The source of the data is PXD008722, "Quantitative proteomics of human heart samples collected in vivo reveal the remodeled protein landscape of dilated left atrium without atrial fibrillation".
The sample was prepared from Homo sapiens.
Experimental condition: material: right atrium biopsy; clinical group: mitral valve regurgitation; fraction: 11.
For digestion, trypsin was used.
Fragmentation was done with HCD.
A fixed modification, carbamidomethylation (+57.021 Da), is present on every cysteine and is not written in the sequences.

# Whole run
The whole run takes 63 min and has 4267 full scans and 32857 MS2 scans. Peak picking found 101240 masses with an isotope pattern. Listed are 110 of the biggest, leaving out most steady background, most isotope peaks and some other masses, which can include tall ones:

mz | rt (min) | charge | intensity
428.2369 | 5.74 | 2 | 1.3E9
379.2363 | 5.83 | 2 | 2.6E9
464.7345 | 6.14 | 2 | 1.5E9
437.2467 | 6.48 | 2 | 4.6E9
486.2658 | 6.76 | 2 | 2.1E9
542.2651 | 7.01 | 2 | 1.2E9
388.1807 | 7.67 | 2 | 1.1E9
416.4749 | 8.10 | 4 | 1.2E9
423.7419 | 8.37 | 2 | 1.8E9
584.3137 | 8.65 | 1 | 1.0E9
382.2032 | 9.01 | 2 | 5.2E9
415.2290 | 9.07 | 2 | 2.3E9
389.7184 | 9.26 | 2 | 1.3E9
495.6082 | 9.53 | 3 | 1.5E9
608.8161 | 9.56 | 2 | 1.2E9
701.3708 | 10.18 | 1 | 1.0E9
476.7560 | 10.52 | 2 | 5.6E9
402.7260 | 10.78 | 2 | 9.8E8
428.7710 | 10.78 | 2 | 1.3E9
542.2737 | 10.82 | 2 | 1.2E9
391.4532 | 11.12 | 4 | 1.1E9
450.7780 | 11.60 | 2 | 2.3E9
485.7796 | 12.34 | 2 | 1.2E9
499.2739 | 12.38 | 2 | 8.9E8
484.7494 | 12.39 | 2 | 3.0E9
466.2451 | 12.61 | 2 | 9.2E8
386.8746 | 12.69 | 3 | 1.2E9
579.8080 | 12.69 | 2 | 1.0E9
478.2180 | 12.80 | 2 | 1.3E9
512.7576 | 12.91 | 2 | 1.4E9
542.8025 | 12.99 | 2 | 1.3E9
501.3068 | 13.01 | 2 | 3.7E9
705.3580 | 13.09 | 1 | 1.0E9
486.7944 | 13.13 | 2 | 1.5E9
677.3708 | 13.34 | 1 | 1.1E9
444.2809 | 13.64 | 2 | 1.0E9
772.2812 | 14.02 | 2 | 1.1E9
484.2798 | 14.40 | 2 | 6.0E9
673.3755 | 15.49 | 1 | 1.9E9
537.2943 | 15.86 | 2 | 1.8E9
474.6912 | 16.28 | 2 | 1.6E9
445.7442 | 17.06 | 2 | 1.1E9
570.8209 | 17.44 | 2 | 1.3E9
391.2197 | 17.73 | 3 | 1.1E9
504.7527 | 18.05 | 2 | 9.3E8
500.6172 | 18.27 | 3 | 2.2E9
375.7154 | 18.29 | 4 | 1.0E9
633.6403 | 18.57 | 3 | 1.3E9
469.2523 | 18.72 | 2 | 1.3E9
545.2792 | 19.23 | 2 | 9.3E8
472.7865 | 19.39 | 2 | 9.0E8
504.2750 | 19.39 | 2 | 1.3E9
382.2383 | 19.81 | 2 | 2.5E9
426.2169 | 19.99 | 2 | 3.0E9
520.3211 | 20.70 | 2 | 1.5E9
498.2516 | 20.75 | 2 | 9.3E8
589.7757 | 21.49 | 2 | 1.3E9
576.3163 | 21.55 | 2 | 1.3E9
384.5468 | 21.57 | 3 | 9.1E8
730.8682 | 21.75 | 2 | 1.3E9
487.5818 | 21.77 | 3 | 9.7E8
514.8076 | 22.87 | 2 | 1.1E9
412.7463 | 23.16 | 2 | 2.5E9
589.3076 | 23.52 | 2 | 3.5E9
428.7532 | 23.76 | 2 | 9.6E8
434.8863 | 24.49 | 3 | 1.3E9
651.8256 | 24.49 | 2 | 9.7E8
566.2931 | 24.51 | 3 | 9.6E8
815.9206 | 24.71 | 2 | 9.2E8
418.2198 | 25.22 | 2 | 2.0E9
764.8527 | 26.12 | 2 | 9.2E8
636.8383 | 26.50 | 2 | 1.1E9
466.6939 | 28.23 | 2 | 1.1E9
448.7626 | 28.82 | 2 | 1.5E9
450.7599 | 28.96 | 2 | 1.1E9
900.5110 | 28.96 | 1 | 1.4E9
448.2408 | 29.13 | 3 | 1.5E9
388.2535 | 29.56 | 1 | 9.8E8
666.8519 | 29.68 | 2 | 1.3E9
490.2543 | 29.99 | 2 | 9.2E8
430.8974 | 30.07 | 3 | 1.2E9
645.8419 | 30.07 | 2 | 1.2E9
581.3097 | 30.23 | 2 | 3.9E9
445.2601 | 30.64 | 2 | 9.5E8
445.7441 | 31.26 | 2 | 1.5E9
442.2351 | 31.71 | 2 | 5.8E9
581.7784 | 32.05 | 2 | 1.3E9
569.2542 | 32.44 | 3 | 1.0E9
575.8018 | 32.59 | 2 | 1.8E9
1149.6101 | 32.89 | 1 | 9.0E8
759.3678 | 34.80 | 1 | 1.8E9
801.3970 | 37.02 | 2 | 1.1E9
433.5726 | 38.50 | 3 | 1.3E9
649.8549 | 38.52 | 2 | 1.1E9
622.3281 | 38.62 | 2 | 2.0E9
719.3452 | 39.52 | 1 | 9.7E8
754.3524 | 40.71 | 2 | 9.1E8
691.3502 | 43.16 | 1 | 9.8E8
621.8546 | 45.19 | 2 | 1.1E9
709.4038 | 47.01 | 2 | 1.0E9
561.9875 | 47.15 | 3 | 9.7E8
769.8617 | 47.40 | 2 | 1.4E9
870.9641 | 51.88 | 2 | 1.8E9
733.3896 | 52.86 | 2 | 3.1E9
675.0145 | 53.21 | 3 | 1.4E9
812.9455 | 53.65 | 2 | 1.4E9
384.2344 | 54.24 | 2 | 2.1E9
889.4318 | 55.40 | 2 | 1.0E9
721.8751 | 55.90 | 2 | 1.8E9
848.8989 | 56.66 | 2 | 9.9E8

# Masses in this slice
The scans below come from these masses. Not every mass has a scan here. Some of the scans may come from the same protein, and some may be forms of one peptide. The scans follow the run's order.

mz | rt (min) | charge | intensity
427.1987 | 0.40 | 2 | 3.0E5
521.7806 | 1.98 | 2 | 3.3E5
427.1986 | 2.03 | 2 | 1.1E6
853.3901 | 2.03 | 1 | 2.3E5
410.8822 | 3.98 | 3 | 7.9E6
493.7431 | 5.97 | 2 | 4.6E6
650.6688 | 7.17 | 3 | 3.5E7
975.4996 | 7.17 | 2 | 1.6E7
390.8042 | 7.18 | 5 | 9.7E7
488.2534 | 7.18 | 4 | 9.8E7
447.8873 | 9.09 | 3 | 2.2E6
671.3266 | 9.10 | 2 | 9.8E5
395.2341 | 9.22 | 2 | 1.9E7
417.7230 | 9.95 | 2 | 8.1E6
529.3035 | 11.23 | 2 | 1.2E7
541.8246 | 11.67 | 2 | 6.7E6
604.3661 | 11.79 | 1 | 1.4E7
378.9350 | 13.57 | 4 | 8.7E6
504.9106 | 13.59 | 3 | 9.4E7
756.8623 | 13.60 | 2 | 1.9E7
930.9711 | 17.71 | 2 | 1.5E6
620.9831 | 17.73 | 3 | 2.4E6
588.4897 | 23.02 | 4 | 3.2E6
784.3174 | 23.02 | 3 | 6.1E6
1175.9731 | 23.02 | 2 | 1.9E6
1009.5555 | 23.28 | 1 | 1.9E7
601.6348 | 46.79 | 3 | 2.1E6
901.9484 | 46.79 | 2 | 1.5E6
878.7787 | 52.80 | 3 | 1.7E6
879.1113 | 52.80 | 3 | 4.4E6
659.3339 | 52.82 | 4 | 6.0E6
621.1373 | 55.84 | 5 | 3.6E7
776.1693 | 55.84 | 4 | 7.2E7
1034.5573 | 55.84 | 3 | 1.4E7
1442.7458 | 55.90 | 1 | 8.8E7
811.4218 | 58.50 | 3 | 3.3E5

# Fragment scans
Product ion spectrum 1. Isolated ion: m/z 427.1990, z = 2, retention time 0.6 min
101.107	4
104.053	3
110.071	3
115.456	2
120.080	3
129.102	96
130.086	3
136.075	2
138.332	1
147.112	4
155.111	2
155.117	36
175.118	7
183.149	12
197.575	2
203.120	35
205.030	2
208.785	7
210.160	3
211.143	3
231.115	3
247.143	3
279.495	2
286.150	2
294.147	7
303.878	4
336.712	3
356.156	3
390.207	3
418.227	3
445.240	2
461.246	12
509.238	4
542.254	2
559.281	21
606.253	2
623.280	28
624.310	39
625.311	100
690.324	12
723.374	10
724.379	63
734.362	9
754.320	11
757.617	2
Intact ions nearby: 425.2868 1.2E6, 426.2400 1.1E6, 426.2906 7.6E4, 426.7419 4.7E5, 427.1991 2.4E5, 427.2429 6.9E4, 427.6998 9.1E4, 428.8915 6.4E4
Match: VMNSQM[Oxidation]K
Reliability: 0.99
Protein: Charged multivesicular body protein 2b (CHMP2B, Q9UQN3)
Fragment ions: 129.102 y1-H2O | 203.120 a2 | 623.280 y5 | 559.281 y5-CH4SO | 690.324 y6-CH4SO | 754.320 y6 | 294.147 y2 | 509.238 y4 | 101.107 Imm-K | 147.112 y1 | 231.115 b2 | 130.086 y1-NH3 | 104.053 Imm-M | 445.240 y4-CH4SO | 606.253 y5-NH3
Another precursor seems to contribute: KVYASQR [z=2] - 175.118 y1 | 390.207 y3 | 461.246 y4 | 624.310 y5 | 723.374 y6

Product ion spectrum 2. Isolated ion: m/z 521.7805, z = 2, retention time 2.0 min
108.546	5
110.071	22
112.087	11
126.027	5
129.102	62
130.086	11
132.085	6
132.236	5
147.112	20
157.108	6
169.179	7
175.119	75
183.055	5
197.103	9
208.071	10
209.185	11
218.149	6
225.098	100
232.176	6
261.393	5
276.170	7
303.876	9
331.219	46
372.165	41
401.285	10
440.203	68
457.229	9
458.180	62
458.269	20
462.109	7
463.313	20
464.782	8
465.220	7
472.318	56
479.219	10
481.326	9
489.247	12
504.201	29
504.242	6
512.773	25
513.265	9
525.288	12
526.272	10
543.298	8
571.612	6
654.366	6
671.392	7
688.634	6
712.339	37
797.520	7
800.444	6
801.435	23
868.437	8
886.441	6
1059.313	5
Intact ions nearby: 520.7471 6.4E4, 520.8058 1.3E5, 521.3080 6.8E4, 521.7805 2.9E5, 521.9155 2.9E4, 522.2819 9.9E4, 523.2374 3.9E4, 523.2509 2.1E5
Match: SHFKPDRR
Reliability: 0.98
Protein: Secernin-3 (SCRN3, Q0VDG4)
Fragment ions: 225.098 b2 | 175.119 y1 | 331.219 y2 | 372.165 b3 | 712.339 b6 | 512.773 precursor-H2O++ | 801.435 y6-NH3 | 110.071 Imm-H | 525.288 y4-H2O | 112.087 Imm-R-NH3 | 526.272 y4-NH3 | 513.265 precursor-NH3++ | 197.103 a2 | 543.298 y4 | 868.437 b7 | 276.170 int FK | 671.392 y5 | 157.108 y1-H2O | 800.444 y6-H2O | 654.366 y5-NH3

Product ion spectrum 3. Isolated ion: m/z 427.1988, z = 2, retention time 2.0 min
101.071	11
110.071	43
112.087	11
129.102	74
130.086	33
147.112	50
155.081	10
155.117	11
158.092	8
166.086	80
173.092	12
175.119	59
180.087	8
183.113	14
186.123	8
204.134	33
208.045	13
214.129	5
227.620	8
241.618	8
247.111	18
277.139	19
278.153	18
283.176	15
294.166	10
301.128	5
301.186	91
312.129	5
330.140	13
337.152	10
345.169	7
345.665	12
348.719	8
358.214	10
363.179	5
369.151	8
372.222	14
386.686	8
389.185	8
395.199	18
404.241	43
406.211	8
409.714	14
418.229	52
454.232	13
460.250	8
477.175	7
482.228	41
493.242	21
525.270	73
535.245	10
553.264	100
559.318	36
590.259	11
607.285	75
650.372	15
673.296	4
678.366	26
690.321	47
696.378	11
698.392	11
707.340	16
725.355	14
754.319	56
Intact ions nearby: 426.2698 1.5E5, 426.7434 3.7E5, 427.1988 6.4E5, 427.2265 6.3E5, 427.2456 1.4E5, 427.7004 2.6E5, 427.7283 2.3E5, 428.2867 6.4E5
Match: VM[Oxidation]NSQMK
Reliability: 0.99
Protein: Charged multivesicular body protein 2b (CHMP2B, Q9UQN3)
Fragment ions: 607.285 y5 | 129.102 y1-H2O | 754.319 y6 | 147.112 y1 | 690.321 y6-CH4SO | 130.086 y1-NH3 | 493.242 y4 | 395.199 precursor-CH4SO++ | 247.111 b2 | 278.153 y2 | 183.113 b2-CH4SO | 330.140 int NSQ | 101.071 Imm-Q | 590.259 y5-NH3 | 389.185 y3-NH3 | 369.151 y6-NH3++ | 406.211 y3 | 477.175 int M[Oxidation]NSQ | 312.129 int NSQ-H2O
Another precursor seems to contribute: GRMHAPGK [z=2] - 204.134 y2 | 214.129 b2 | 301.186 y3 | 345.169 b3 | 372.222 y4 | 482.228 b4 | 553.264 b5 | 707.340 b7

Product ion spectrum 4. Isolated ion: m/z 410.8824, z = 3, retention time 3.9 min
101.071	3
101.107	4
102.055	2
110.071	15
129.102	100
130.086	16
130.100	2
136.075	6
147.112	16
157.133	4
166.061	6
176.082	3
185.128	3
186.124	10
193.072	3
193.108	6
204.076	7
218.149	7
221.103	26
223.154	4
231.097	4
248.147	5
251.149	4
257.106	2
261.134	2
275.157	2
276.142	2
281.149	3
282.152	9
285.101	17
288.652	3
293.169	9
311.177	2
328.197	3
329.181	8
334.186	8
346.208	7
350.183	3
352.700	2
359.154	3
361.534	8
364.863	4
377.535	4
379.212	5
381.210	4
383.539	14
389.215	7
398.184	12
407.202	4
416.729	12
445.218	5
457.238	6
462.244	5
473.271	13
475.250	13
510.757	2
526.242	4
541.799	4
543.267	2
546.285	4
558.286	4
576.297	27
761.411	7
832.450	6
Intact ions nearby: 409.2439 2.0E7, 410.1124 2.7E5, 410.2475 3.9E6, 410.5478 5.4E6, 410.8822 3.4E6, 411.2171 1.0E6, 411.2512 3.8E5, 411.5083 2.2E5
Match: TEPAAGKETGAAK
Reliability: 0.95
Protein: CLK4-associating serine/arginine rich protein (CLASRP, Q8N2M8)
Fragment ions: 129.102 y1-H2O | 576.297 y6 | 147.112 y1 | 130.086 y1-NH3 | 416.729 y9++ | 334.186 y11+++ | 329.181 y4-NH3 | 218.149 y2 | 761.411 y8 | 346.208 y4 | 832.450 y9 | 381.210 y8++ | 231.097 b2 | 558.286 y6-H2O | 101.107 Imm-K | 328.197 y4-H2O | 288.652 y6++ | 359.154 int ETGA | 102.055 Imm-E | 352.700 y7++

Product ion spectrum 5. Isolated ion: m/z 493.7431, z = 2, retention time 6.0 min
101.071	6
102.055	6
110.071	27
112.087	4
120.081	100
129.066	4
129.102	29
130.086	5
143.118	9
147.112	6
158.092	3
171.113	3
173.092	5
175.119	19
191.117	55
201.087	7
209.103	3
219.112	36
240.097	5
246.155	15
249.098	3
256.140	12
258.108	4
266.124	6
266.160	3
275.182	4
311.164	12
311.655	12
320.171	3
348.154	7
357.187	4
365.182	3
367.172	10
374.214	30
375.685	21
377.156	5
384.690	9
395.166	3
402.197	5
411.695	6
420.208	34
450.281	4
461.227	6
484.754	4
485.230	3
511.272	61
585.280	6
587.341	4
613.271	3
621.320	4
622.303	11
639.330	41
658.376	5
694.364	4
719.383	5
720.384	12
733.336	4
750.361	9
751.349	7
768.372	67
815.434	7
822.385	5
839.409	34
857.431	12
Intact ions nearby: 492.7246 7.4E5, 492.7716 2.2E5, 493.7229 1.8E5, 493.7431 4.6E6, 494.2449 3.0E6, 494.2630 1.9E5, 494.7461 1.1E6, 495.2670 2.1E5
Match: FAQ[Deamidated]QHQAR
Reliability: 0.99
Protein: NADH dehydrogenase [ubiquinone] flavoprotein 1, mitochondrial (NDUFV1, P49821)
Fragment ions: 120.081 Imm-F | 768.372 y6 | 511.272 y4 | 191.117 a2 | 639.330 y5 | 219.112 b2 | 839.409 y7 | 420.208 y7++ | 374.214 y3 | 110.071 Imm-H | 175.119 y1 | 246.155 y2 | 311.655 y5-NH3++ | 256.140 y4++ | 622.303 y5-NH3 | 384.690 y6++ | 348.154 b3 | 201.087 int AQ[Deamidated] | 751.349 y6-NH3 | 411.695 y7-NH3++ | 101.071 Imm-Q | 585.280 a5 | 266.124 int QH | 173.092 int AQ[Deamidated]-CO | 822.385 y7-NH3 | 112.087 Imm-R-NH3 | 258.108 int Q[Deamidated]Q | 357.187 y3-NH3 | 158.092 y1-NH3 | 613.271 b5 | 485.230 precursor-NH3++ | 320.171 y5++ | 395.166 int Q[Deamidated]QH

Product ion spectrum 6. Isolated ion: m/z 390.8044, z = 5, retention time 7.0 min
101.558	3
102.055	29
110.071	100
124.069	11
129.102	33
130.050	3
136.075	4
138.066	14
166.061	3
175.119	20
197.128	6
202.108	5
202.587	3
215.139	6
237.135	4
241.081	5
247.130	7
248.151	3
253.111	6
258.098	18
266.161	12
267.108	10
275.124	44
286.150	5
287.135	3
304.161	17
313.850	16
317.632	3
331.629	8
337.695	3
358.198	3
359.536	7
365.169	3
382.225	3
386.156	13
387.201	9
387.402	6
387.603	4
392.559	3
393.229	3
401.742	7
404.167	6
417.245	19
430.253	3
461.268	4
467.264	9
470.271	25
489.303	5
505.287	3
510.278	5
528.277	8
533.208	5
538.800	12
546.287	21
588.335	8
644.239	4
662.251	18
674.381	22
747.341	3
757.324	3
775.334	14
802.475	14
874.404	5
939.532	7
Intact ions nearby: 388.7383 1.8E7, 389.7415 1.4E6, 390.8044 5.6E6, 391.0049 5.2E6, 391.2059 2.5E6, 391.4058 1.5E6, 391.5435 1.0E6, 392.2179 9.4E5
Match: HHEEEIVHHKKEIER
Reliability: 0.99
Protein: ATPase inhibitor, mitochondrial (ATP5IF1, Q9UII2)
Fragment ions: 110.071 Imm-H | 275.124 b2 | 102.055 Imm-E | 470.271 y7++ | 674.381 y5 | 546.287 y4 | 175.119 y1 | 417.245 y3 | 662.251 b5 | 304.161 y2 | 313.850 y7+++ | 775.334 b6 | 802.475 y6 | 138.066 b2++ | 386.156 b3-H2O | 266.161 int HK | 538.800 y8++ | 267.108 b4++ | 387.201 precursor-H2O^5 | 588.335 y9++ | 528.277 y4-H2O | 331.629 b5++ | 247.130 a2 | 939.532 y7 | 359.536 y8+++ | 401.742 y6++ | 387.402 precursor-NH3^5 | 404.167 b3 | 533.208 b4 | 286.150 y2-H2O | 874.404 b7 | 237.135 int VH | 387.603 precursor-NH3^5 isotope | 644.239 b5-H2O | 461.268 y7-H2O++ | 430.253 y10+++ | 757.324 b6-H2O | 393.229 y6-NH3++ | 337.695 y5++ | 287.135 y2-NH3 | 392.559 y9+++ | 202.587 b3++ | 747.341 a6

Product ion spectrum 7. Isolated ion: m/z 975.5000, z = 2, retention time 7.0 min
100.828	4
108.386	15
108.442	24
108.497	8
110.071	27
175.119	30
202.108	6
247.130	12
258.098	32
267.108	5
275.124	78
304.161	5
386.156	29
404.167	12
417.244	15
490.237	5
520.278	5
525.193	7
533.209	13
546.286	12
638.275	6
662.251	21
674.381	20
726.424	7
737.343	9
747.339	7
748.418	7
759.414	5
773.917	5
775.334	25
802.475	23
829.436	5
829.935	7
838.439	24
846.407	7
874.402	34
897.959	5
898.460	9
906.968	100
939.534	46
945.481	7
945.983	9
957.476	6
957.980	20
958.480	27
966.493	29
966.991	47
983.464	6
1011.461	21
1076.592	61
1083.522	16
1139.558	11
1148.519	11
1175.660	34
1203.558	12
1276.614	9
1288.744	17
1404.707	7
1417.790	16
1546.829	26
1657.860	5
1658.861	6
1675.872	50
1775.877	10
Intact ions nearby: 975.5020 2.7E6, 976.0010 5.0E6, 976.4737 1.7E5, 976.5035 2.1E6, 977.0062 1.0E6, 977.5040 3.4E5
Same neutral mass as scan 6, in a different charge state and at about the same time. The peaks in common include scan 6's b7, y1, y2, y3, y4, y5, y6 and y7.
Match: HHEEEIVHHKKEIER
Reliability: 0.99
Protein: ATPase inhibitor, mitochondrial (ATP5IF1, Q9UII2)
Fragment ions: 906.968 y14++ | 275.124 b2 | 1076.592 y8 | 1675.872 y13 | 966.991 precursor-NH3++ | 939.534 y7 | 874.402 b7 | 1175.660 y9 | 175.119 y1 | 966.493 precursor-H2O++ | 386.156 b3-H2O | 110.071 Imm-H | 1546.829 y12 | 775.334 b6 | 838.439 y13++ | 802.475 y6 | 662.251 b5 | 1011.461 b8 | 674.381 y5 | 1288.744 y10 | 1417.790 y11 | 417.244 y3 | 533.209 b4 | 546.286 y4 | 404.167 b3 | 247.130 a2 | 1148.519 b9 | 1775.877 b14 | 898.460 y14-NH3++ | 1276.614 b10 | 829.935 y13-H2O++ isotope | 525.193 int HEEE | 1404.707 b11 | 846.407 a7 | 747.339 a6 | 983.464 a8 | 1658.861 y13-H2O isotope | 897.959 y14-H2O++ | 267.108 int HE | 773.917 y12++ | 1657.860 y13-H2O | 829.436 y13-H2O++ | 304.161 y2

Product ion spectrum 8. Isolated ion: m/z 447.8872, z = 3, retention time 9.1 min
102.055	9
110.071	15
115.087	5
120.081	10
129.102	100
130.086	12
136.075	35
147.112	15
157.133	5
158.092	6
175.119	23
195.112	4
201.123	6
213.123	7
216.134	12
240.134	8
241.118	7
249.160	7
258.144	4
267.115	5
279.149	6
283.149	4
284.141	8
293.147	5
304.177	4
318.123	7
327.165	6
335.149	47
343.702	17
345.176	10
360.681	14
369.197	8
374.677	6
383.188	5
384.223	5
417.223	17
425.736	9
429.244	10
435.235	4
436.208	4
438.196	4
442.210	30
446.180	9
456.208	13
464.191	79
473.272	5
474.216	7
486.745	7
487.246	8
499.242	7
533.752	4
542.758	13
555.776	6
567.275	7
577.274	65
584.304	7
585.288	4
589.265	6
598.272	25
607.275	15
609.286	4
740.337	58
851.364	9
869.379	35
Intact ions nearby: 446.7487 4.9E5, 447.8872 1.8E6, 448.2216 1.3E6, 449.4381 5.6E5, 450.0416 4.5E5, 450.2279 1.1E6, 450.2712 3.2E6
Match: KESKEYLECR
Reliability: 0.99
Protein: Cytochrome c oxidase assembly protein COX19 (COX19, Q49B96)
Fragment ions: 464.191 y3 | 577.274 y4 | 740.337 y5 | 335.149 y2 | 869.379 y6 | 136.075 Imm-Y | 442.210 precursor-NH3+++ | 598.272 y9-H2O++ | 175.119 y1 | 607.275 y9++ | 542.758 y8++ | 216.134 int SK | 345.176 b3 | 851.364 y6-H2O | 446.180 y3-H2O | 102.055 Imm-E | 240.134 b2-H2O | 584.304 b5-H2O | 499.242 y7++ | 474.216 int ESKE | 241.118 b2-NH3 | 318.123 y2-NH3 | 374.677 b6-NH3++ | 327.165 b3-H2O | 158.092 y1-NH3 | 293.147 b5-NH3++ | 383.188 b6++ | 473.272 b4 | 585.288 b5-NH3 | 258.144 b2 | 533.752 y8-H2O++

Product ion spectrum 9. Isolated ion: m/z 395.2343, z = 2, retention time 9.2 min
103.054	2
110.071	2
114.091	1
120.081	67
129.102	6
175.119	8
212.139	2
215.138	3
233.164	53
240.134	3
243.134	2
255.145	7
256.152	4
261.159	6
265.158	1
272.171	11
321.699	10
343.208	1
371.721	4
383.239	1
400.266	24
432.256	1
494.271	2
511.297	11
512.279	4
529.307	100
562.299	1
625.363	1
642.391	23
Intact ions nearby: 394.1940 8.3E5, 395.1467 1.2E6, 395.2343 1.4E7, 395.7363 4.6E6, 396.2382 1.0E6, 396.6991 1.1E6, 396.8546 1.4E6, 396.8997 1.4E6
Match: FLGVTPR
Reliability: 0.25
Other candidates: FLGISPR (0.20)
Fragment ions under the best match: 529.307 y5 | 120.081 Imm-F | 233.164 a2 | 642.391 y6 | 272.171 y2 | 511.297 y5-H2O | 321.699 y6++ | 175.119 y1 | 255.145 y2-NH3 | 261.159 b2 | 512.279 y5-NH3 | 256.152 y5-H2O++ | 625.363 y6-NH3 | 265.158 y5++

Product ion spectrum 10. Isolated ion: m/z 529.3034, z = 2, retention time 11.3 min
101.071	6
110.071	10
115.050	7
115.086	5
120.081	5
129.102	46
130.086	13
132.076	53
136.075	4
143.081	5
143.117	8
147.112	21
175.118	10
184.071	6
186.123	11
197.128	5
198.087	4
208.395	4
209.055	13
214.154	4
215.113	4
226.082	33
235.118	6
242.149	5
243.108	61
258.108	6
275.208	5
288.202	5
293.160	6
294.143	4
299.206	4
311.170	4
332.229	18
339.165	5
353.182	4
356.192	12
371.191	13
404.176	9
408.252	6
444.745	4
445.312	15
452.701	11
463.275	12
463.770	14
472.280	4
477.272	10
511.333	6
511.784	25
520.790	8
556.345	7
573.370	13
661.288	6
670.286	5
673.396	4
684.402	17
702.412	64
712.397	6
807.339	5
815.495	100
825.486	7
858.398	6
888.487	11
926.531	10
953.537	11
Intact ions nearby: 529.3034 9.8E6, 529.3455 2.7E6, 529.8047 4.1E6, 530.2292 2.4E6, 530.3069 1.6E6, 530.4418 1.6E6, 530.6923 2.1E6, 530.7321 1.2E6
Match: NQIEQLGKK
Reliability: 0.99
Protein: Alpha-aminoadipic semialdehyde synthase, mitochondrial (AASS, Q9UDR5)
Fragment ions: 815.495 y7 | 702.412 y6 | 243.108 b2 | 129.102 y1-H2O | 226.082 b2-NH3 | 147.112 y1 | 332.229 y3 | 684.402 y6-H2O | 445.312 y4 | 463.770 y8-NH3++ | 573.370 y5 | 130.086 y1-NH3 | 371.191 int QIE | 463.275 y8-H2O++ | 356.192 b3 | 186.123 int GK | 926.531 y8-NH3 | 520.790 precursor-NH3++ | 556.345 y5-NH3 | 258.108 int EQ | 408.252 y7++ | 101.071 Imm-Q | 339.165 b3-NH3 | 275.208 y2 | 242.149 int QI | 353.182 int QIE-H2O | 215.113 a2 | 214.154 int QI-CO | 299.206 int LGK | 472.280 y8++

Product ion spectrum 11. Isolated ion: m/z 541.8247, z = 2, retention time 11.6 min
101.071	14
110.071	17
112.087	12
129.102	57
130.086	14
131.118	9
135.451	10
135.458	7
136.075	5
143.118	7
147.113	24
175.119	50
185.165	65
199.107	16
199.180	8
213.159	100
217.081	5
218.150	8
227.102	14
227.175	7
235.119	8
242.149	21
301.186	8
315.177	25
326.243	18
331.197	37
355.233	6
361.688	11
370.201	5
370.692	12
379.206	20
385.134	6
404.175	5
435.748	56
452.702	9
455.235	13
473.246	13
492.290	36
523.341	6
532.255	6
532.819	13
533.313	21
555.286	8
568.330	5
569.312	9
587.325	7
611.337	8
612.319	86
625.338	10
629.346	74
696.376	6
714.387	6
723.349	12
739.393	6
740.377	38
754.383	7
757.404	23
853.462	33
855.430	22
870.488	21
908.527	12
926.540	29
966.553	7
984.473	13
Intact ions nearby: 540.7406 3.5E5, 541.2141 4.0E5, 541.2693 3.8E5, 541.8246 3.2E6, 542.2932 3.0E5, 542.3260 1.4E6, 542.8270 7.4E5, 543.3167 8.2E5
Match: VLIQPSNRR
Reliability: 0.99
Protein: Alpha-aminoadipic semialdehyde synthase, mitochondrial (AASS, Q9UDR5)
Fragment ions: 213.159 b2 | 612.319 y5-NH3 | 629.346 y5 | 185.165 a2 | 435.748 y7++ | 175.119 y1 | 740.377 y6-NH3 | 492.290 y8++ | 853.462 y7-NH3 | 315.177 y5++ | 757.404 y6 | 242.149 int IQ | 870.488 y7 | 533.313 precursor-NH3++ | 379.206 y6++ | 326.243 b3 | 101.071 Imm-Q | 455.235 int PSNR | 532.819 precursor-H2O++ | 370.692 y6-NH3++ | 908.527 b8 | 112.087 Imm-R-NH3 | 611.337 y5-H2O | 199.180 int LI-CO | 966.553 y8-NH3 | 227.175 int LI | 355.233 int LIQ | 739.393 y6-H2O | 370.201 y6-H2O++

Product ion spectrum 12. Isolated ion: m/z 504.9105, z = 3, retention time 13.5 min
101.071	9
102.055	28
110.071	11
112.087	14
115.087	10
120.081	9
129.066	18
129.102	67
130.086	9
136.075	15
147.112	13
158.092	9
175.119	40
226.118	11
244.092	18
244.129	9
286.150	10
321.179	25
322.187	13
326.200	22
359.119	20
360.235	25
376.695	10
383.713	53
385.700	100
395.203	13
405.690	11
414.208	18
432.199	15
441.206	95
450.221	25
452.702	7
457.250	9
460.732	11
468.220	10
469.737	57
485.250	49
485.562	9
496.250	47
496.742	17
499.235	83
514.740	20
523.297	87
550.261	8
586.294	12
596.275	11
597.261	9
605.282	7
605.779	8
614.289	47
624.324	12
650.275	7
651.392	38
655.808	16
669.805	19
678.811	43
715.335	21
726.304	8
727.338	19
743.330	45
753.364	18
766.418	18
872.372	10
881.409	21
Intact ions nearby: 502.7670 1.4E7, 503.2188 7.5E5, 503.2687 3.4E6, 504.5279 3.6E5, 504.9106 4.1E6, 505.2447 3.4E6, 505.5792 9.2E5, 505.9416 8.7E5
Match: REQAEEERYFR
Reliability: 0.99
Protein: ATPase inhibitor, mitochondrial (ATP5IF1, Q9UII2)
Fragment ions: 385.700 y5++ | 499.235 precursor-NH3+++ | 485.250 b4 | 614.289 b5 | 743.330 b6 | 678.811 y10++ | 175.119 y1 | 102.055 Imm-E | 450.221 y6++ | 321.179 y4++ | 715.335 a6 | 514.740 b8++ | 669.805 b10++ | 753.364 y5-NH3 | 414.208 b3 | 136.075 Imm-Y | 112.087 Imm-R-NH3 | 322.187 y2 | 624.324 y4-NH3 | 586.294 a5 | 596.275 b9++ | 872.372 b7 | 376.695 y5-H2O++ | 286.150 b2 | 468.220 b4-NH3 | 457.250 a4 | 101.071 Imm-Q | 158.092 y1-NH3 | 120.081 Imm-F | 597.261 b5-NH3 | 726.304 b6-NH3 | 550.261 y8++ | 605.779 y9-NH3++ | 605.282 y9-H2O++

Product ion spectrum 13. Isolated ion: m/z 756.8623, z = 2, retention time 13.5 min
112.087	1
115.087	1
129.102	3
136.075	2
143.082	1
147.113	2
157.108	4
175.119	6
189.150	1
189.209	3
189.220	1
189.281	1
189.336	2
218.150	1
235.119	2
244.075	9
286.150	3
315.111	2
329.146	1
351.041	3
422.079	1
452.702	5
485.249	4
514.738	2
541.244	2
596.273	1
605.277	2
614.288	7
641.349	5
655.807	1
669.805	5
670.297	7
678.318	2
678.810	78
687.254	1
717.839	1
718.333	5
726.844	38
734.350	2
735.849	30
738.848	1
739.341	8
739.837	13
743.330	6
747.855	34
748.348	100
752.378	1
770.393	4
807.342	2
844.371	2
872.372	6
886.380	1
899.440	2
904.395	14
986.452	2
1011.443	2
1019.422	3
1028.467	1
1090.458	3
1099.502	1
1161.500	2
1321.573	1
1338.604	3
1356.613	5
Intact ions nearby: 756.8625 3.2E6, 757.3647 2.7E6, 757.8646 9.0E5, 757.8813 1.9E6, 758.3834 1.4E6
Same neutral mass as scan 12, at another charge and at about the same time. Recurring here: scan 12's b5, b6, b7, b8++, b9++, b10++, y1 and y10++.
Match: REQAEEERYFR
Reliability: 0.99
Protein: ATPase inhibitor, mitochondrial (ATP5IF1, Q9UII2)
Fragment ions: 748.348 precursor-NH3++ | 678.810 y10++ | 747.855 precursor-H2O++ | 670.297 y10-NH3++ | 614.288 b5 | 743.330 b6 | 872.372 b7 | 175.119 y1 | 641.349 y4 | 1356.613 y10 | 669.805 b10++ | 770.393 y5 | 157.108 y1-H2O | 485.249 b4 | 1338.604 b10 | 286.150 b2 | 899.440 y6 | 844.371 a7 | 136.075 Imm-Y | 514.738 b8++ | 1011.443 b8-NH3 | 1028.467 b8 | 1321.573 b10-NH3 | 112.087 Imm-R-NH3 | 752.378 y5-H2O | 329.146 int EQA | 596.273 b9++

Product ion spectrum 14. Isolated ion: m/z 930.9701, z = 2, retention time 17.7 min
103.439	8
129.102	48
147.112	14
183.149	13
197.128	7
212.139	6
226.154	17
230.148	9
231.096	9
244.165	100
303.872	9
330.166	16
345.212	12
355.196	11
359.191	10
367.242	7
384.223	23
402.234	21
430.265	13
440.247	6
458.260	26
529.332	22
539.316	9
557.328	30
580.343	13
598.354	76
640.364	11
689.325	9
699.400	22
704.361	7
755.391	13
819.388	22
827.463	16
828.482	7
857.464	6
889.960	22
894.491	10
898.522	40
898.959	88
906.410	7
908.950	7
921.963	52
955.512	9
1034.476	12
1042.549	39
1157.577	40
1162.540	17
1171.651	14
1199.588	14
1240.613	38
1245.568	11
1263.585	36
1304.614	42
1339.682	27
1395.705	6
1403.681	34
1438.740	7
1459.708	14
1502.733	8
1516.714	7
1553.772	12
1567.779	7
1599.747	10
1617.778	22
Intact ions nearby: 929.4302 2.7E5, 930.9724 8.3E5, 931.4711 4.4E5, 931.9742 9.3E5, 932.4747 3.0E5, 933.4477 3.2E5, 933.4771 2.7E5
Match: KTEVVM[Oxidation]N[Deamidated]SQQTPVGTPK
Reliability: 0.99
Protein: Paralemmin-1 (PALM, O75781)
Fragment ions: 244.165 y2 | 598.354 y6 | 921.963 precursor-H2O++ | 129.102 y1-H2O | 1304.614 y12 | 1157.577 y11 | 1042.549 y10 | 1240.613 y12-CH4SO | 1263.585 b11 | 1403.681 y13 | 557.328 b5 | 1339.682 y13-CH4SO | 458.260 b4 | 384.223 y4-H2O | 819.388 b7 | 1617.778 b15 | 699.400 y7 | 529.332 a5 | 402.234 y4 | 1162.540 b10 | 226.154 y2-H2O | 330.166 int TEV | 827.463 y8 | 147.112 y1 | 1459.708 b13 | 1199.588 b11-CH4SO | 430.265 a4 | 755.391 b7-CH4SO | 580.343 y6-H2O | 1034.476 b9 | 1553.772 b15-CH4SO | 345.212 y3 | 355.196 int TPVG | 640.364 b6-CH4SO | 1245.568 b11-H2O | 359.191 b3 | 1599.747 b15-H2O | 955.512 y9 | 539.316 b5-H2O | 230.148 b2 | 231.096 int TE | 1502.733 y14 | 1516.714 b14 | 704.361 b6 | 197.128 int PV | 906.410 b8 | 212.139 b2-H2O | 440.247 b4-H2O | 1395.705 b13-CH4SO

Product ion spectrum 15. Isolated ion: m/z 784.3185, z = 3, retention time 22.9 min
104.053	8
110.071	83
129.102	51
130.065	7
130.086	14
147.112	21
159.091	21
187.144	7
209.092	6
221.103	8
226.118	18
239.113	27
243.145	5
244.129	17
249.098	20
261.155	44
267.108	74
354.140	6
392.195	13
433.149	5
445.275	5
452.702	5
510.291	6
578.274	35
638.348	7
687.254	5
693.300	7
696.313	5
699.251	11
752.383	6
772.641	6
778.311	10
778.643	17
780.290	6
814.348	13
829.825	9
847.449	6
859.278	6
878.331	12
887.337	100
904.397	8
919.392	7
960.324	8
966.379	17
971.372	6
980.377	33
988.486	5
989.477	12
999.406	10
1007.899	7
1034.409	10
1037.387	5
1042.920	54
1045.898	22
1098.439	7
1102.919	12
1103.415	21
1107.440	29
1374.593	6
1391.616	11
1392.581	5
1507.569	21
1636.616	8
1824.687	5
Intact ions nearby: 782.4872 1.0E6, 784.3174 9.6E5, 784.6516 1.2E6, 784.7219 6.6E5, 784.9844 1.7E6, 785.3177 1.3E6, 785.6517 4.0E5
Match: HESCGQCTPCREGVDWMNK
Reliability: 0.99
Protein: NADH dehydrogenase [ubiquinone] flavoprotein 1, mitochondrial (NDUFV1, P49821)
Fragment ions: 887.337 b15++ | 110.071 Imm-H | 267.108 b2 | 1042.920 y17++ | 129.102 y1-H2O | 261.155 y2 | 578.274 y4 | 980.377 b16++ | 1107.440 y18++ | 239.113 a2 | 1045.898 b17++ | 159.091 Imm-W | 147.112 y1 | 1103.415 b18++ isotope | 249.098 b2-H2O | 778.643 precursor-NH3+++ | 244.129 y2-NH3 | 130.086 y1-NH3 | 392.195 y3 | 1102.919 b18++ | 878.331 b15-H2O++ | 1391.616 y11 | 699.251 b6 | 1034.409 y17-NH3++ | 999.406 y16++ | 778.311 precursor-H2O+++ | 829.825 b14++ | 960.324 b8 | 104.053 Imm-M | 1098.439 y18-H2O++ | 693.300 y5 | 919.392 y15++ | 1374.593 y11-NH3 | 859.278 b7 | 354.140 b3 | 780.290 b13++ | 971.372 b16-H2O++ | 696.313 y11++ | 243.145 y2-H2O | 1037.387 b17-NH3++ | 687.254 b11++ | 433.149 int SCGQ

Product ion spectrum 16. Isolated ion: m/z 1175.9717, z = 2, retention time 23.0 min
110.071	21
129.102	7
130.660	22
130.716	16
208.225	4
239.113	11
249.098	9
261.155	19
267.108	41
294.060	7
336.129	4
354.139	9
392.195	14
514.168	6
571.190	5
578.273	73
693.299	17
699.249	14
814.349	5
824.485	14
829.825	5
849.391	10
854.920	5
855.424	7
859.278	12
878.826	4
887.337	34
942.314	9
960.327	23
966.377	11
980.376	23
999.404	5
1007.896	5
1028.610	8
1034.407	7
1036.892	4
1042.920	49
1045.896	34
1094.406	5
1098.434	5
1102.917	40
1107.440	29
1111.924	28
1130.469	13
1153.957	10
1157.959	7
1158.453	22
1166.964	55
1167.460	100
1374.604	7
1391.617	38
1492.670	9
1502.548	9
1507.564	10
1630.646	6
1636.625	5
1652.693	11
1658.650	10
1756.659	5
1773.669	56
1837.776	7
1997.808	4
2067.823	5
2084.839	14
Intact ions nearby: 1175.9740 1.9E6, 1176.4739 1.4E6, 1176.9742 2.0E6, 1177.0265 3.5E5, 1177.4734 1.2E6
Same neutral mass as scan 15, in a different charge state and at about the same time. Shared peaks include that scan's y2, y3, y4, y5, y11, y16++, y17++ and y18++.
Match: HESCGQCTPCREGVDWMNK
Reliability: 0.99
Protein: NADH dehydrogenase [ubiquinone] flavoprotein 1, mitochondrial (NDUFV1, P49821)
Fragment ions: 1167.460 precursor-NH3++ | 578.273 y4 | 1773.669 b15 | 1166.964 precursor-H2O++ | 1042.920 y17++ | 267.108 b2 | 1102.917 b18++ | 1391.617 y11 | 887.337 b15++ | 1045.896 b17++ | 1107.440 y18++ | 980.376 b16++ | 960.327 b8 | 110.071 Imm-H | 261.155 y2 | 693.299 y5 | 699.249 b6 | 392.195 y3 | 2084.839 y17 | 859.278 b7 | 239.113 a2 | 1652.693 y13 | 1658.650 b14 | 849.391 y7 | 1502.548 b12 | 942.314 b8-H2O | 354.139 b3 | 249.098 b2-H2O | 1492.670 y12 | 1837.776 y15 | 129.102 y1-H2O | 1034.407 y17-NH3++ | 514.168 b4 | 1630.646 a14 | 829.825 b14++ | 2067.823 y17-NH3 | 1098.434 y18-H2O++ | 999.404 y16++ | 1094.406 b18-NH3++ | 571.190 b5 | 878.826 b15-NH3++ | 336.129 b3-H2O | 1036.892 b17-H2O++ | 1997.808 y16

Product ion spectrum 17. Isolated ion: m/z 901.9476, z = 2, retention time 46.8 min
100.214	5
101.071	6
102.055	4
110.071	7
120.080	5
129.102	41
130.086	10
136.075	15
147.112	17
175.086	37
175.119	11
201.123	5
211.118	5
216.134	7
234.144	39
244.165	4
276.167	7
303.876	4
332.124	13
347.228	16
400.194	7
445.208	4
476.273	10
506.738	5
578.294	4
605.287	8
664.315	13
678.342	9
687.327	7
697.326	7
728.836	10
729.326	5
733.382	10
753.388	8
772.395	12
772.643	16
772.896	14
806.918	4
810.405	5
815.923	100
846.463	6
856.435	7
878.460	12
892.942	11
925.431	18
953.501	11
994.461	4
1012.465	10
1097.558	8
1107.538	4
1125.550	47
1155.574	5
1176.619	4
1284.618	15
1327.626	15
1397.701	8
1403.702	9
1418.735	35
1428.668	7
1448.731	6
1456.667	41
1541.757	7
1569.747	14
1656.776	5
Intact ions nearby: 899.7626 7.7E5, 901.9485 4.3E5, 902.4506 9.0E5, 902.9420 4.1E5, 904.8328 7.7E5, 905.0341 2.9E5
Match: GDARPAEIDSLW[Oxidation]EISK
Reliability: 0.90
Protein: NADH dehydrogenase [ubiquinone] flavoprotein 1, mitochondrial (NDUFV1, P49821)
Fragment ions: 815.923 y14++ | 1125.550 b11 | 129.102 y1-H2O | 1456.667 b13 | 234.144 y2 | 925.431 b9 | 147.112 y1 | 347.228 y3 | 1327.626 b12 | 1569.747 b14 | 332.124 int W[Oxidation]E | 664.315 b12++ | 878.460 y7 | 892.942 precursor-H2O++ | 130.086 y1-NH3 | 728.836 b13++ | 1012.465 b10 | 476.273 y4 | 1403.702 y12 | 678.342 y5 | 1097.558 a11 | 400.194 b4 | 697.326 b7 | 1428.668 a13 | 216.134 y2-H2O | 1541.757 a14 | 1656.776 b15 | 810.405 b8 | 506.738 b10++ | 201.123 int SL | 1107.538 b11-H2O | 994.461 b10-H2O | 102.055 Imm-E | 445.208 int LW[Oxidation]E | 806.918 y14-H2O++

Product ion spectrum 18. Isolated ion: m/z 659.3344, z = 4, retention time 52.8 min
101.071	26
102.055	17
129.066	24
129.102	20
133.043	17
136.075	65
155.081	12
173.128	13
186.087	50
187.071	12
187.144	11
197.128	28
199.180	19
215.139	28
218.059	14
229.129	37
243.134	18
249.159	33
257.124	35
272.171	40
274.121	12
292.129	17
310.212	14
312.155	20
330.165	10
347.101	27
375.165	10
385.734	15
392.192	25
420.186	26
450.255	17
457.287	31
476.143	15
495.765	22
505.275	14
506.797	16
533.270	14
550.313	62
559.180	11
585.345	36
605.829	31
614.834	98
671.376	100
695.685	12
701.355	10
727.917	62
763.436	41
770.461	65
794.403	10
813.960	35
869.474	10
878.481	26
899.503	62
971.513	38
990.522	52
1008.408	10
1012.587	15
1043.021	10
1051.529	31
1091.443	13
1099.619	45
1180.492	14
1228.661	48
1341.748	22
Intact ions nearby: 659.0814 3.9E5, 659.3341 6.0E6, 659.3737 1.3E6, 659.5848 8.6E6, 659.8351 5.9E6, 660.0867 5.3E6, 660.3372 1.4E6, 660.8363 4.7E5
Match: GAGAYICGEETALIESIEGKQGKPR
Reliability: 0.99
Protein: NADH dehydrogenase [ubiquinone] flavoprotein 1, mitochondrial (NDUFV1, P49821)
Fragment ions: 671.376 y12++ | 614.834 y11++ | 136.075 Imm-Y | 770.461 y7 | 727.917 y13++ | 550.313 y10++ | 899.503 y8 | 186.087 b3 | 1228.661 y11 | 1099.619 y10 | 763.436 y14++ | 272.171 y2 | 971.513 y18++ | 229.129 a4 | 585.345 y5 | 813.960 y15++ | 257.124 b4 | 605.829 y11-H2O++ | 457.287 y4 | 1051.529 y19++ | 215.139 int IE-CO | 347.101 int CGE | 878.481 y16++ | 420.186 b5 | 101.071 a2 | 392.192 a5 | 129.066 b2 | 1341.748 y12 | 312.155 int IES-H2O | 243.134 int IE | 133.043 Imm-C(cam) | 102.055 Imm-E | 450.255 y8++ | 292.129 int GAY | 506.797 y9++ | 1012.587 y9 | 385.734 y7++ | 476.143 int CGEE | 505.275 a6 | 533.270 b6 | 218.059 int CG | 1180.492 b12 | 1091.443 b11-H2O | 187.071 int GE | 274.121 int IC | 1043.021 y19-NH3++ | 701.355 y19+++ | 330.165 int IES | 1008.408 b10 | 869.474 y16-H2O++

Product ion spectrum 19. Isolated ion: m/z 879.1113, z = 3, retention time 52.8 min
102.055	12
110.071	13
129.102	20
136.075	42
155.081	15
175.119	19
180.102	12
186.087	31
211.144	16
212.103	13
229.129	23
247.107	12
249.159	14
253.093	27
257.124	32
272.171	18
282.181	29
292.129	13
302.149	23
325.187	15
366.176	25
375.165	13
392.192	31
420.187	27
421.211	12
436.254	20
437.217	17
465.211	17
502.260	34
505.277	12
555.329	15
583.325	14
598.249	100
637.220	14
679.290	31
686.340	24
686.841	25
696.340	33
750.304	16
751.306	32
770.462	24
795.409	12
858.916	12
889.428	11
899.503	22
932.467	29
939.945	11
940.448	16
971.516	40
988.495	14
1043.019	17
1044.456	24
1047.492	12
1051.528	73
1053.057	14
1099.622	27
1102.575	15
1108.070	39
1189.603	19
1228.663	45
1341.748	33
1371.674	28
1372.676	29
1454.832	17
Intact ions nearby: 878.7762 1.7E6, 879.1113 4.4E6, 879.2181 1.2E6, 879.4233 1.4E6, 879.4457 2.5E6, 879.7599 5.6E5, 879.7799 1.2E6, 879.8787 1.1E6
Match: GAGAYICGEETALIESIEGKQGKPR selected as M+1
Reliability: 0.99
Protein: NADH dehydrogenase [ubiquinone] flavoprotein 1, mitochondrial (NDUFV1, P49821)
Fragment ions: 1051.528 y19++ | 1228.663 y11 | 136.075 Imm-Y | 971.516 y18++ | 1108.070 y20++ | 1341.748 y12 | 257.124 b4 | 392.192 a5 | 186.087 b3 | 420.187 b5 | 1099.622 y10 | 770.462 y7 | 229.129 a4 | 899.503 y8 | 1189.603 y21++ | 175.119 y1 | 272.171 y2 | 1043.019 y19-NH3++ | 1454.832 y13 | 292.129 int GAY | 102.055 Imm-E

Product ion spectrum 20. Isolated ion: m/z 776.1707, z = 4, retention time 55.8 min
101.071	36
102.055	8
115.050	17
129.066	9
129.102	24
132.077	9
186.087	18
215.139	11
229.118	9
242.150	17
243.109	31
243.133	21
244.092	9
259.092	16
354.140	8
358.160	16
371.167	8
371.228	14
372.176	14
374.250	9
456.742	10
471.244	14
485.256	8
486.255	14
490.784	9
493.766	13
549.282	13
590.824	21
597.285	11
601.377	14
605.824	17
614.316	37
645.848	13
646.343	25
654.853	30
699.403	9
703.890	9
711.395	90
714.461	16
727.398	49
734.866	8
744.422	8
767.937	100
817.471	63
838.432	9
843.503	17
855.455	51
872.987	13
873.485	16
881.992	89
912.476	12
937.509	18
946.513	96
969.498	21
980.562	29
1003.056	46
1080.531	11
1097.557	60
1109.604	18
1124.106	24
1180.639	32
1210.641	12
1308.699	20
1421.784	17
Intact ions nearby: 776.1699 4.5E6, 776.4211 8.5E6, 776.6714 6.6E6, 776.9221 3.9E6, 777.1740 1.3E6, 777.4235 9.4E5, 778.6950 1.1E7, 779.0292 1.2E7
Match: KLEDQLQGGQLEEVILQAEHELNLARK
Reliability: 0.99
Protein: NADH dehydrogenase [ubiquinone] 1 alpha subcomplex subunit 5 (NDUFA5, Q16718)
Fragment ions: 767.937 y13++ | 946.513 y16++ | 711.395 y12++ | 881.992 y15++ | 817.471 y14++ | 1097.557 b10 | 855.455 b7 | 727.398 b6 | 1003.056 y17++ | 614.316 b5 | 101.071 Imm-Q | 1180.639 y10 | 243.109 int QGG | 654.853 y11++ | 980.562 y8 | 646.343 y11-NH3++ | 1124.106 y20++ | 129.102 y1-H2O | 969.498 b9 | 243.133 int LE | 590.824 y10++ | 1308.699 y11 | 1109.604 y9 | 937.509 y16-H2O++ | 186.087 int QG | 242.150 int QL | 843.503 y7 | 605.824 b11++ | 1421.784 y12 | 115.050 int GG | 259.092 int EE | 714.461 y6 | 358.160 int LED | 873.485 y15-NH3++ | 471.244 int LEEV | 601.377 y5 | 371.228 b3 | 372.176 int LEE | 486.255 b4 | 549.282 b10++ | 872.987 y15-H2O++ | 645.848 y11-H2O++ | 912.476 b8 | 1210.641 b11 | 1080.531 b10-NH3 | 597.285 b5-NH3 | 215.139 int LE-CO | 456.742 b8++ | 838.432 b7-NH3 | 374.250 y3 | 244.092 int DQ | 229.118 int EV | 490.784 y8++ | 699.403 a6 | 102.055 Imm-E | 734.866 b13++ | 371.167 int QGGQ | 485.256 b9++

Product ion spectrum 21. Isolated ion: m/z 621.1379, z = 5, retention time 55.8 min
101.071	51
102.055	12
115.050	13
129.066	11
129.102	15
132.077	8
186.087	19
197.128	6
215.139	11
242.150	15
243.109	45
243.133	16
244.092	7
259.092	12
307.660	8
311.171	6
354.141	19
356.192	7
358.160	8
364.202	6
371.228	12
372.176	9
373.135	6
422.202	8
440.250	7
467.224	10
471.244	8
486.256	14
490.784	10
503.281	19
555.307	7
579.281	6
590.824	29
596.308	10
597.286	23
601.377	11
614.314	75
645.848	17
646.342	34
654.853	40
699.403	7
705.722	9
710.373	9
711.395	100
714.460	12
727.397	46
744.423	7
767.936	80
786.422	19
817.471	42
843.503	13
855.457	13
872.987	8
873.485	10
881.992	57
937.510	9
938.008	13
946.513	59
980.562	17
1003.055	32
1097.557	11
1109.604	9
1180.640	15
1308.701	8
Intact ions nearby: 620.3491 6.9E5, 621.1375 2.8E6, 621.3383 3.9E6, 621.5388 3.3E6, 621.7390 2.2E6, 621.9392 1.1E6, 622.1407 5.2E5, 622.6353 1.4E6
Same neutral mass as scan 20, in a different charge state and at about the same time. The peaks in common include scan 20's y11, y11++, y12++, y13++, y14++, y15++, y16++ and y17++.
Match: KLEDQLQGGQLEEVILQAEHELNLARK
Reliability: 0.99
Protein: NADH dehydrogenase [ubiquinone] 1 alpha subcomplex subunit 5 (NDUFA5, Q16718)
Fragment ions: 711.395 y12++ | 767.936 y13++ | 614.314 b5 | 946.513 y16++ | 881.992 y15++ | 101.071 Imm-Q | 727.397 b6 | 243.109 int QGG | 817.471 y14++ | 654.853 y11++ | 646.342 y11-NH3++ | 1003.055 y17++ | 590.824 y10++ | 597.286 b5-NH3 | 186.087 int QG | 980.562 y8 | 645.848 y11-H2O++ | 243.133 int LE | 1180.640 y10 | 242.150 int QL | 129.102 y1-H2O | 486.256 b4 | 855.457 b7 | 843.503 y7 | 938.008 y16-NH3++ | 115.050 int GG | 259.092 int EE | 371.228 b3 | 714.460 y6 | 102.055 Imm-E | 1097.557 b10 | 601.377 y5 | 215.139 int LE-CO | 490.784 y8++ | 873.485 y15-NH3++ | 596.308 b5-H2O | 372.176 int LEE | 937.510 y16-H2O++ | 710.373 b6-NH3 | 1109.604 y9 | 307.660 b5++ | 1308.701 y11 | 358.160 int LED | 872.987 y15-H2O++ | 471.244 int LEEV | 699.403 a6 | 356.192 int LQGG | 555.307 y9++ | 244.092 int DQ | 373.135 int EDQ | 364.202 b6++

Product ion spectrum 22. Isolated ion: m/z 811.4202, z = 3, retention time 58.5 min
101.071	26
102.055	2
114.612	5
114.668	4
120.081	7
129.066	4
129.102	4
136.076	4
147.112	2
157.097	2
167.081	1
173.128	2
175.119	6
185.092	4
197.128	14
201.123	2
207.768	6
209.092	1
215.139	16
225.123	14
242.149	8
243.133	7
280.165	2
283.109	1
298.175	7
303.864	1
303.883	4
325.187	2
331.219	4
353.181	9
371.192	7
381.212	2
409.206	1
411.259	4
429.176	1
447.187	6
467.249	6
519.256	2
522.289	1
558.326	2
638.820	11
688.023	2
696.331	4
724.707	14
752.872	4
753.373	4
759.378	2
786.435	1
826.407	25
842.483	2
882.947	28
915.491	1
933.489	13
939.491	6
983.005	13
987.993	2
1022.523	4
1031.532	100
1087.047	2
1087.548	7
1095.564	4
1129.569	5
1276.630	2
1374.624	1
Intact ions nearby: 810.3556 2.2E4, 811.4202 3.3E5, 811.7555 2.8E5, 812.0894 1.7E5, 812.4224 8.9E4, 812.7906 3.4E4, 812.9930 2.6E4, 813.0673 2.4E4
Match: ELQPSIIFIDEVDSLLCERR
Reliability: 0.99
Protein: Spastin (SPAST, Q9UBP0)
Fragment ions: 1031.532 y17++ | 882.947 y14++ | 101.071 Imm-Q | 826.407 y13++ | 215.139 a2 | 225.123 b2-H2O | 983.005 y16++ | 933.489 y7 | 638.820 y10++ | 353.181 b3-H2O | 242.149 int LQ | 371.192 b3 | 120.081 Imm-F | 298.175 int PSI | 243.133 b2 | 175.119 y1 | 467.249 y7++ | 939.491 y15++ | 1129.569 b19++ | 1095.564 y18++ | 1022.523 y17-H2O++ | 411.259 int PSII | 753.373 y12++ isotope | 331.219 y2 | 696.331 y11++ | 185.092 int PS | 752.872 y12++ | 280.165 int PSI-H2O | 173.128 int SI-CO | 1276.630 y10 | 201.123 int SI | 102.055 a1 | 558.326 int PSIIF | 688.023 y17+++ | 1087.047 y18-NH3++ | 157.097 int PS-CO | 1374.624 y11-NH3 | 167.081 int PS-H2O

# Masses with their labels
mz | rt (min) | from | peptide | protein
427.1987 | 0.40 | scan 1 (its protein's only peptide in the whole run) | VMNSQM[Oxidation]K | CHMP2B (rests on one peptide)
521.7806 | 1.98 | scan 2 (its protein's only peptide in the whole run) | SHFKPDRR | SCRN3 (rests on one peptide)
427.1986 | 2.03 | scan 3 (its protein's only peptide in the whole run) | VM[Oxidation]NSQMK | CHMP2B (rests on one peptide)
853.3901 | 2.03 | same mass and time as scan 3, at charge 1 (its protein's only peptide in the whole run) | VM[Oxidation]NSQMK | CHMP2B (rests on one peptide)
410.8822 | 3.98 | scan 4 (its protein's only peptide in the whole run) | TEPAAGKETGAAK | CLASRP (rests on one peptide)
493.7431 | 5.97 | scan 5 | FAQ[Deamidated]QHQAR | NDUFV1
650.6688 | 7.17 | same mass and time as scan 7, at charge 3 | HHEEEIVHHKKEIER | ATP5IF1
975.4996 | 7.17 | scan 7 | HHEEEIVHHKKEIER | ATP5IF1
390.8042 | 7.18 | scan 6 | HHEEEIVHHKKEIER | ATP5IF1
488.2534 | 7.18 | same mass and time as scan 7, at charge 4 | HHEEEIVHHKKEIER | ATP5IF1
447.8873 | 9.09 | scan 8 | KESKEYLECR | COX19
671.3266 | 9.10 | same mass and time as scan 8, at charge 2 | KESKEYLECR | COX19
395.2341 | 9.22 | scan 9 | FLGVTPR (only a guess) | -
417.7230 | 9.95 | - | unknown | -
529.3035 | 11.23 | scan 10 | NQIEQLGKK | AASS
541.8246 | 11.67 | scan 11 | VLIQPSNRR | AASS
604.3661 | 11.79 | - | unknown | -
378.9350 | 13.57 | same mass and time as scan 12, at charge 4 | REQAEEERYFR | ATP5IF1
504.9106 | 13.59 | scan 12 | REQAEEERYFR | ATP5IF1
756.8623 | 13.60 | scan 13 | REQAEEERYFR | ATP5IF1
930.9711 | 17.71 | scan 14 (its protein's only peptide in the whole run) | KTEVVM[Oxidation]N[Deamidated]SQQTPVGTPK | PALM (rests on one peptide)
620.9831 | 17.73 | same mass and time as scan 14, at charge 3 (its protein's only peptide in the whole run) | KTEVVM[Oxidation]N[Deamidated]SQQTPVGTPK | PALM (rests on one peptide)
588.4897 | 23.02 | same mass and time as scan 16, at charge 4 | HESCGQCTPCREGVDWMNK | NDUFV1
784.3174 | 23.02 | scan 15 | HESCGQCTPCREGVDWMNK | NDUFV1
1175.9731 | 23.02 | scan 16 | HESCGQCTPCREGVDWMNK | NDUFV1
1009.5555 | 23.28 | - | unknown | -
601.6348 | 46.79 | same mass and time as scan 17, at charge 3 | GDARPAEIDSLW[Oxidation]EISK | NDUFV1
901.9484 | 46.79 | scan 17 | GDARPAEIDSLW[Oxidation]EISK | NDUFV1
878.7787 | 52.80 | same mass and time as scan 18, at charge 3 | GAGAYICGEETALIESIEGKQGKPR | NDUFV1
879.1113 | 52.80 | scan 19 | GAGAYICGEETALIESIEGKQGKPR selected as M+1 | NDUFV1
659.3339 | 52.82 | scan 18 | GAGAYICGEETALIESIEGKQGKPR | NDUFV1
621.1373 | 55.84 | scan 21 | KLEDQLQGGQLEEVILQAEHELNLARK | NDUFA5
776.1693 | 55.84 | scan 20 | KLEDQLQGGQLEEVILQAEHELNLARK | NDUFA5
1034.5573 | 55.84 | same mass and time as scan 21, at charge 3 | KLEDQLQGGQLEEVILQAEHELNLARK | NDUFA5
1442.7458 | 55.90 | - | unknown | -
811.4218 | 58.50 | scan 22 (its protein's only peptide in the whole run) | ELQPSIIFIDEVDSLLCERR | SPAST (rests on one peptide)

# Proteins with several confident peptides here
- Scans 5, 15, 16, 17, 18 and 19: 4 peptides of NADH dehydrogenase [ubiquinone] flavoprotein 1, mitochondrial (NDUFV1, P49821). These scans cover residues 200-224, 376-394, 402-417 and 453-460 of its 464 residues.
- Scans 6, 7, 12 and 13: 2 peptides of ATPase inhibitor, mitochondrial (ATP5IF1, Q9UII2). These scans cover residues 50-60 and 73-87 of its 106 residues.
- Scans 10 and 11: 2 peptides of Alpha-aminoadipic semialdehyde synthase, mitochondrial (AASS, Q9UDR5). These scans cover residues 57-65 and 515-523 of its 926 residues.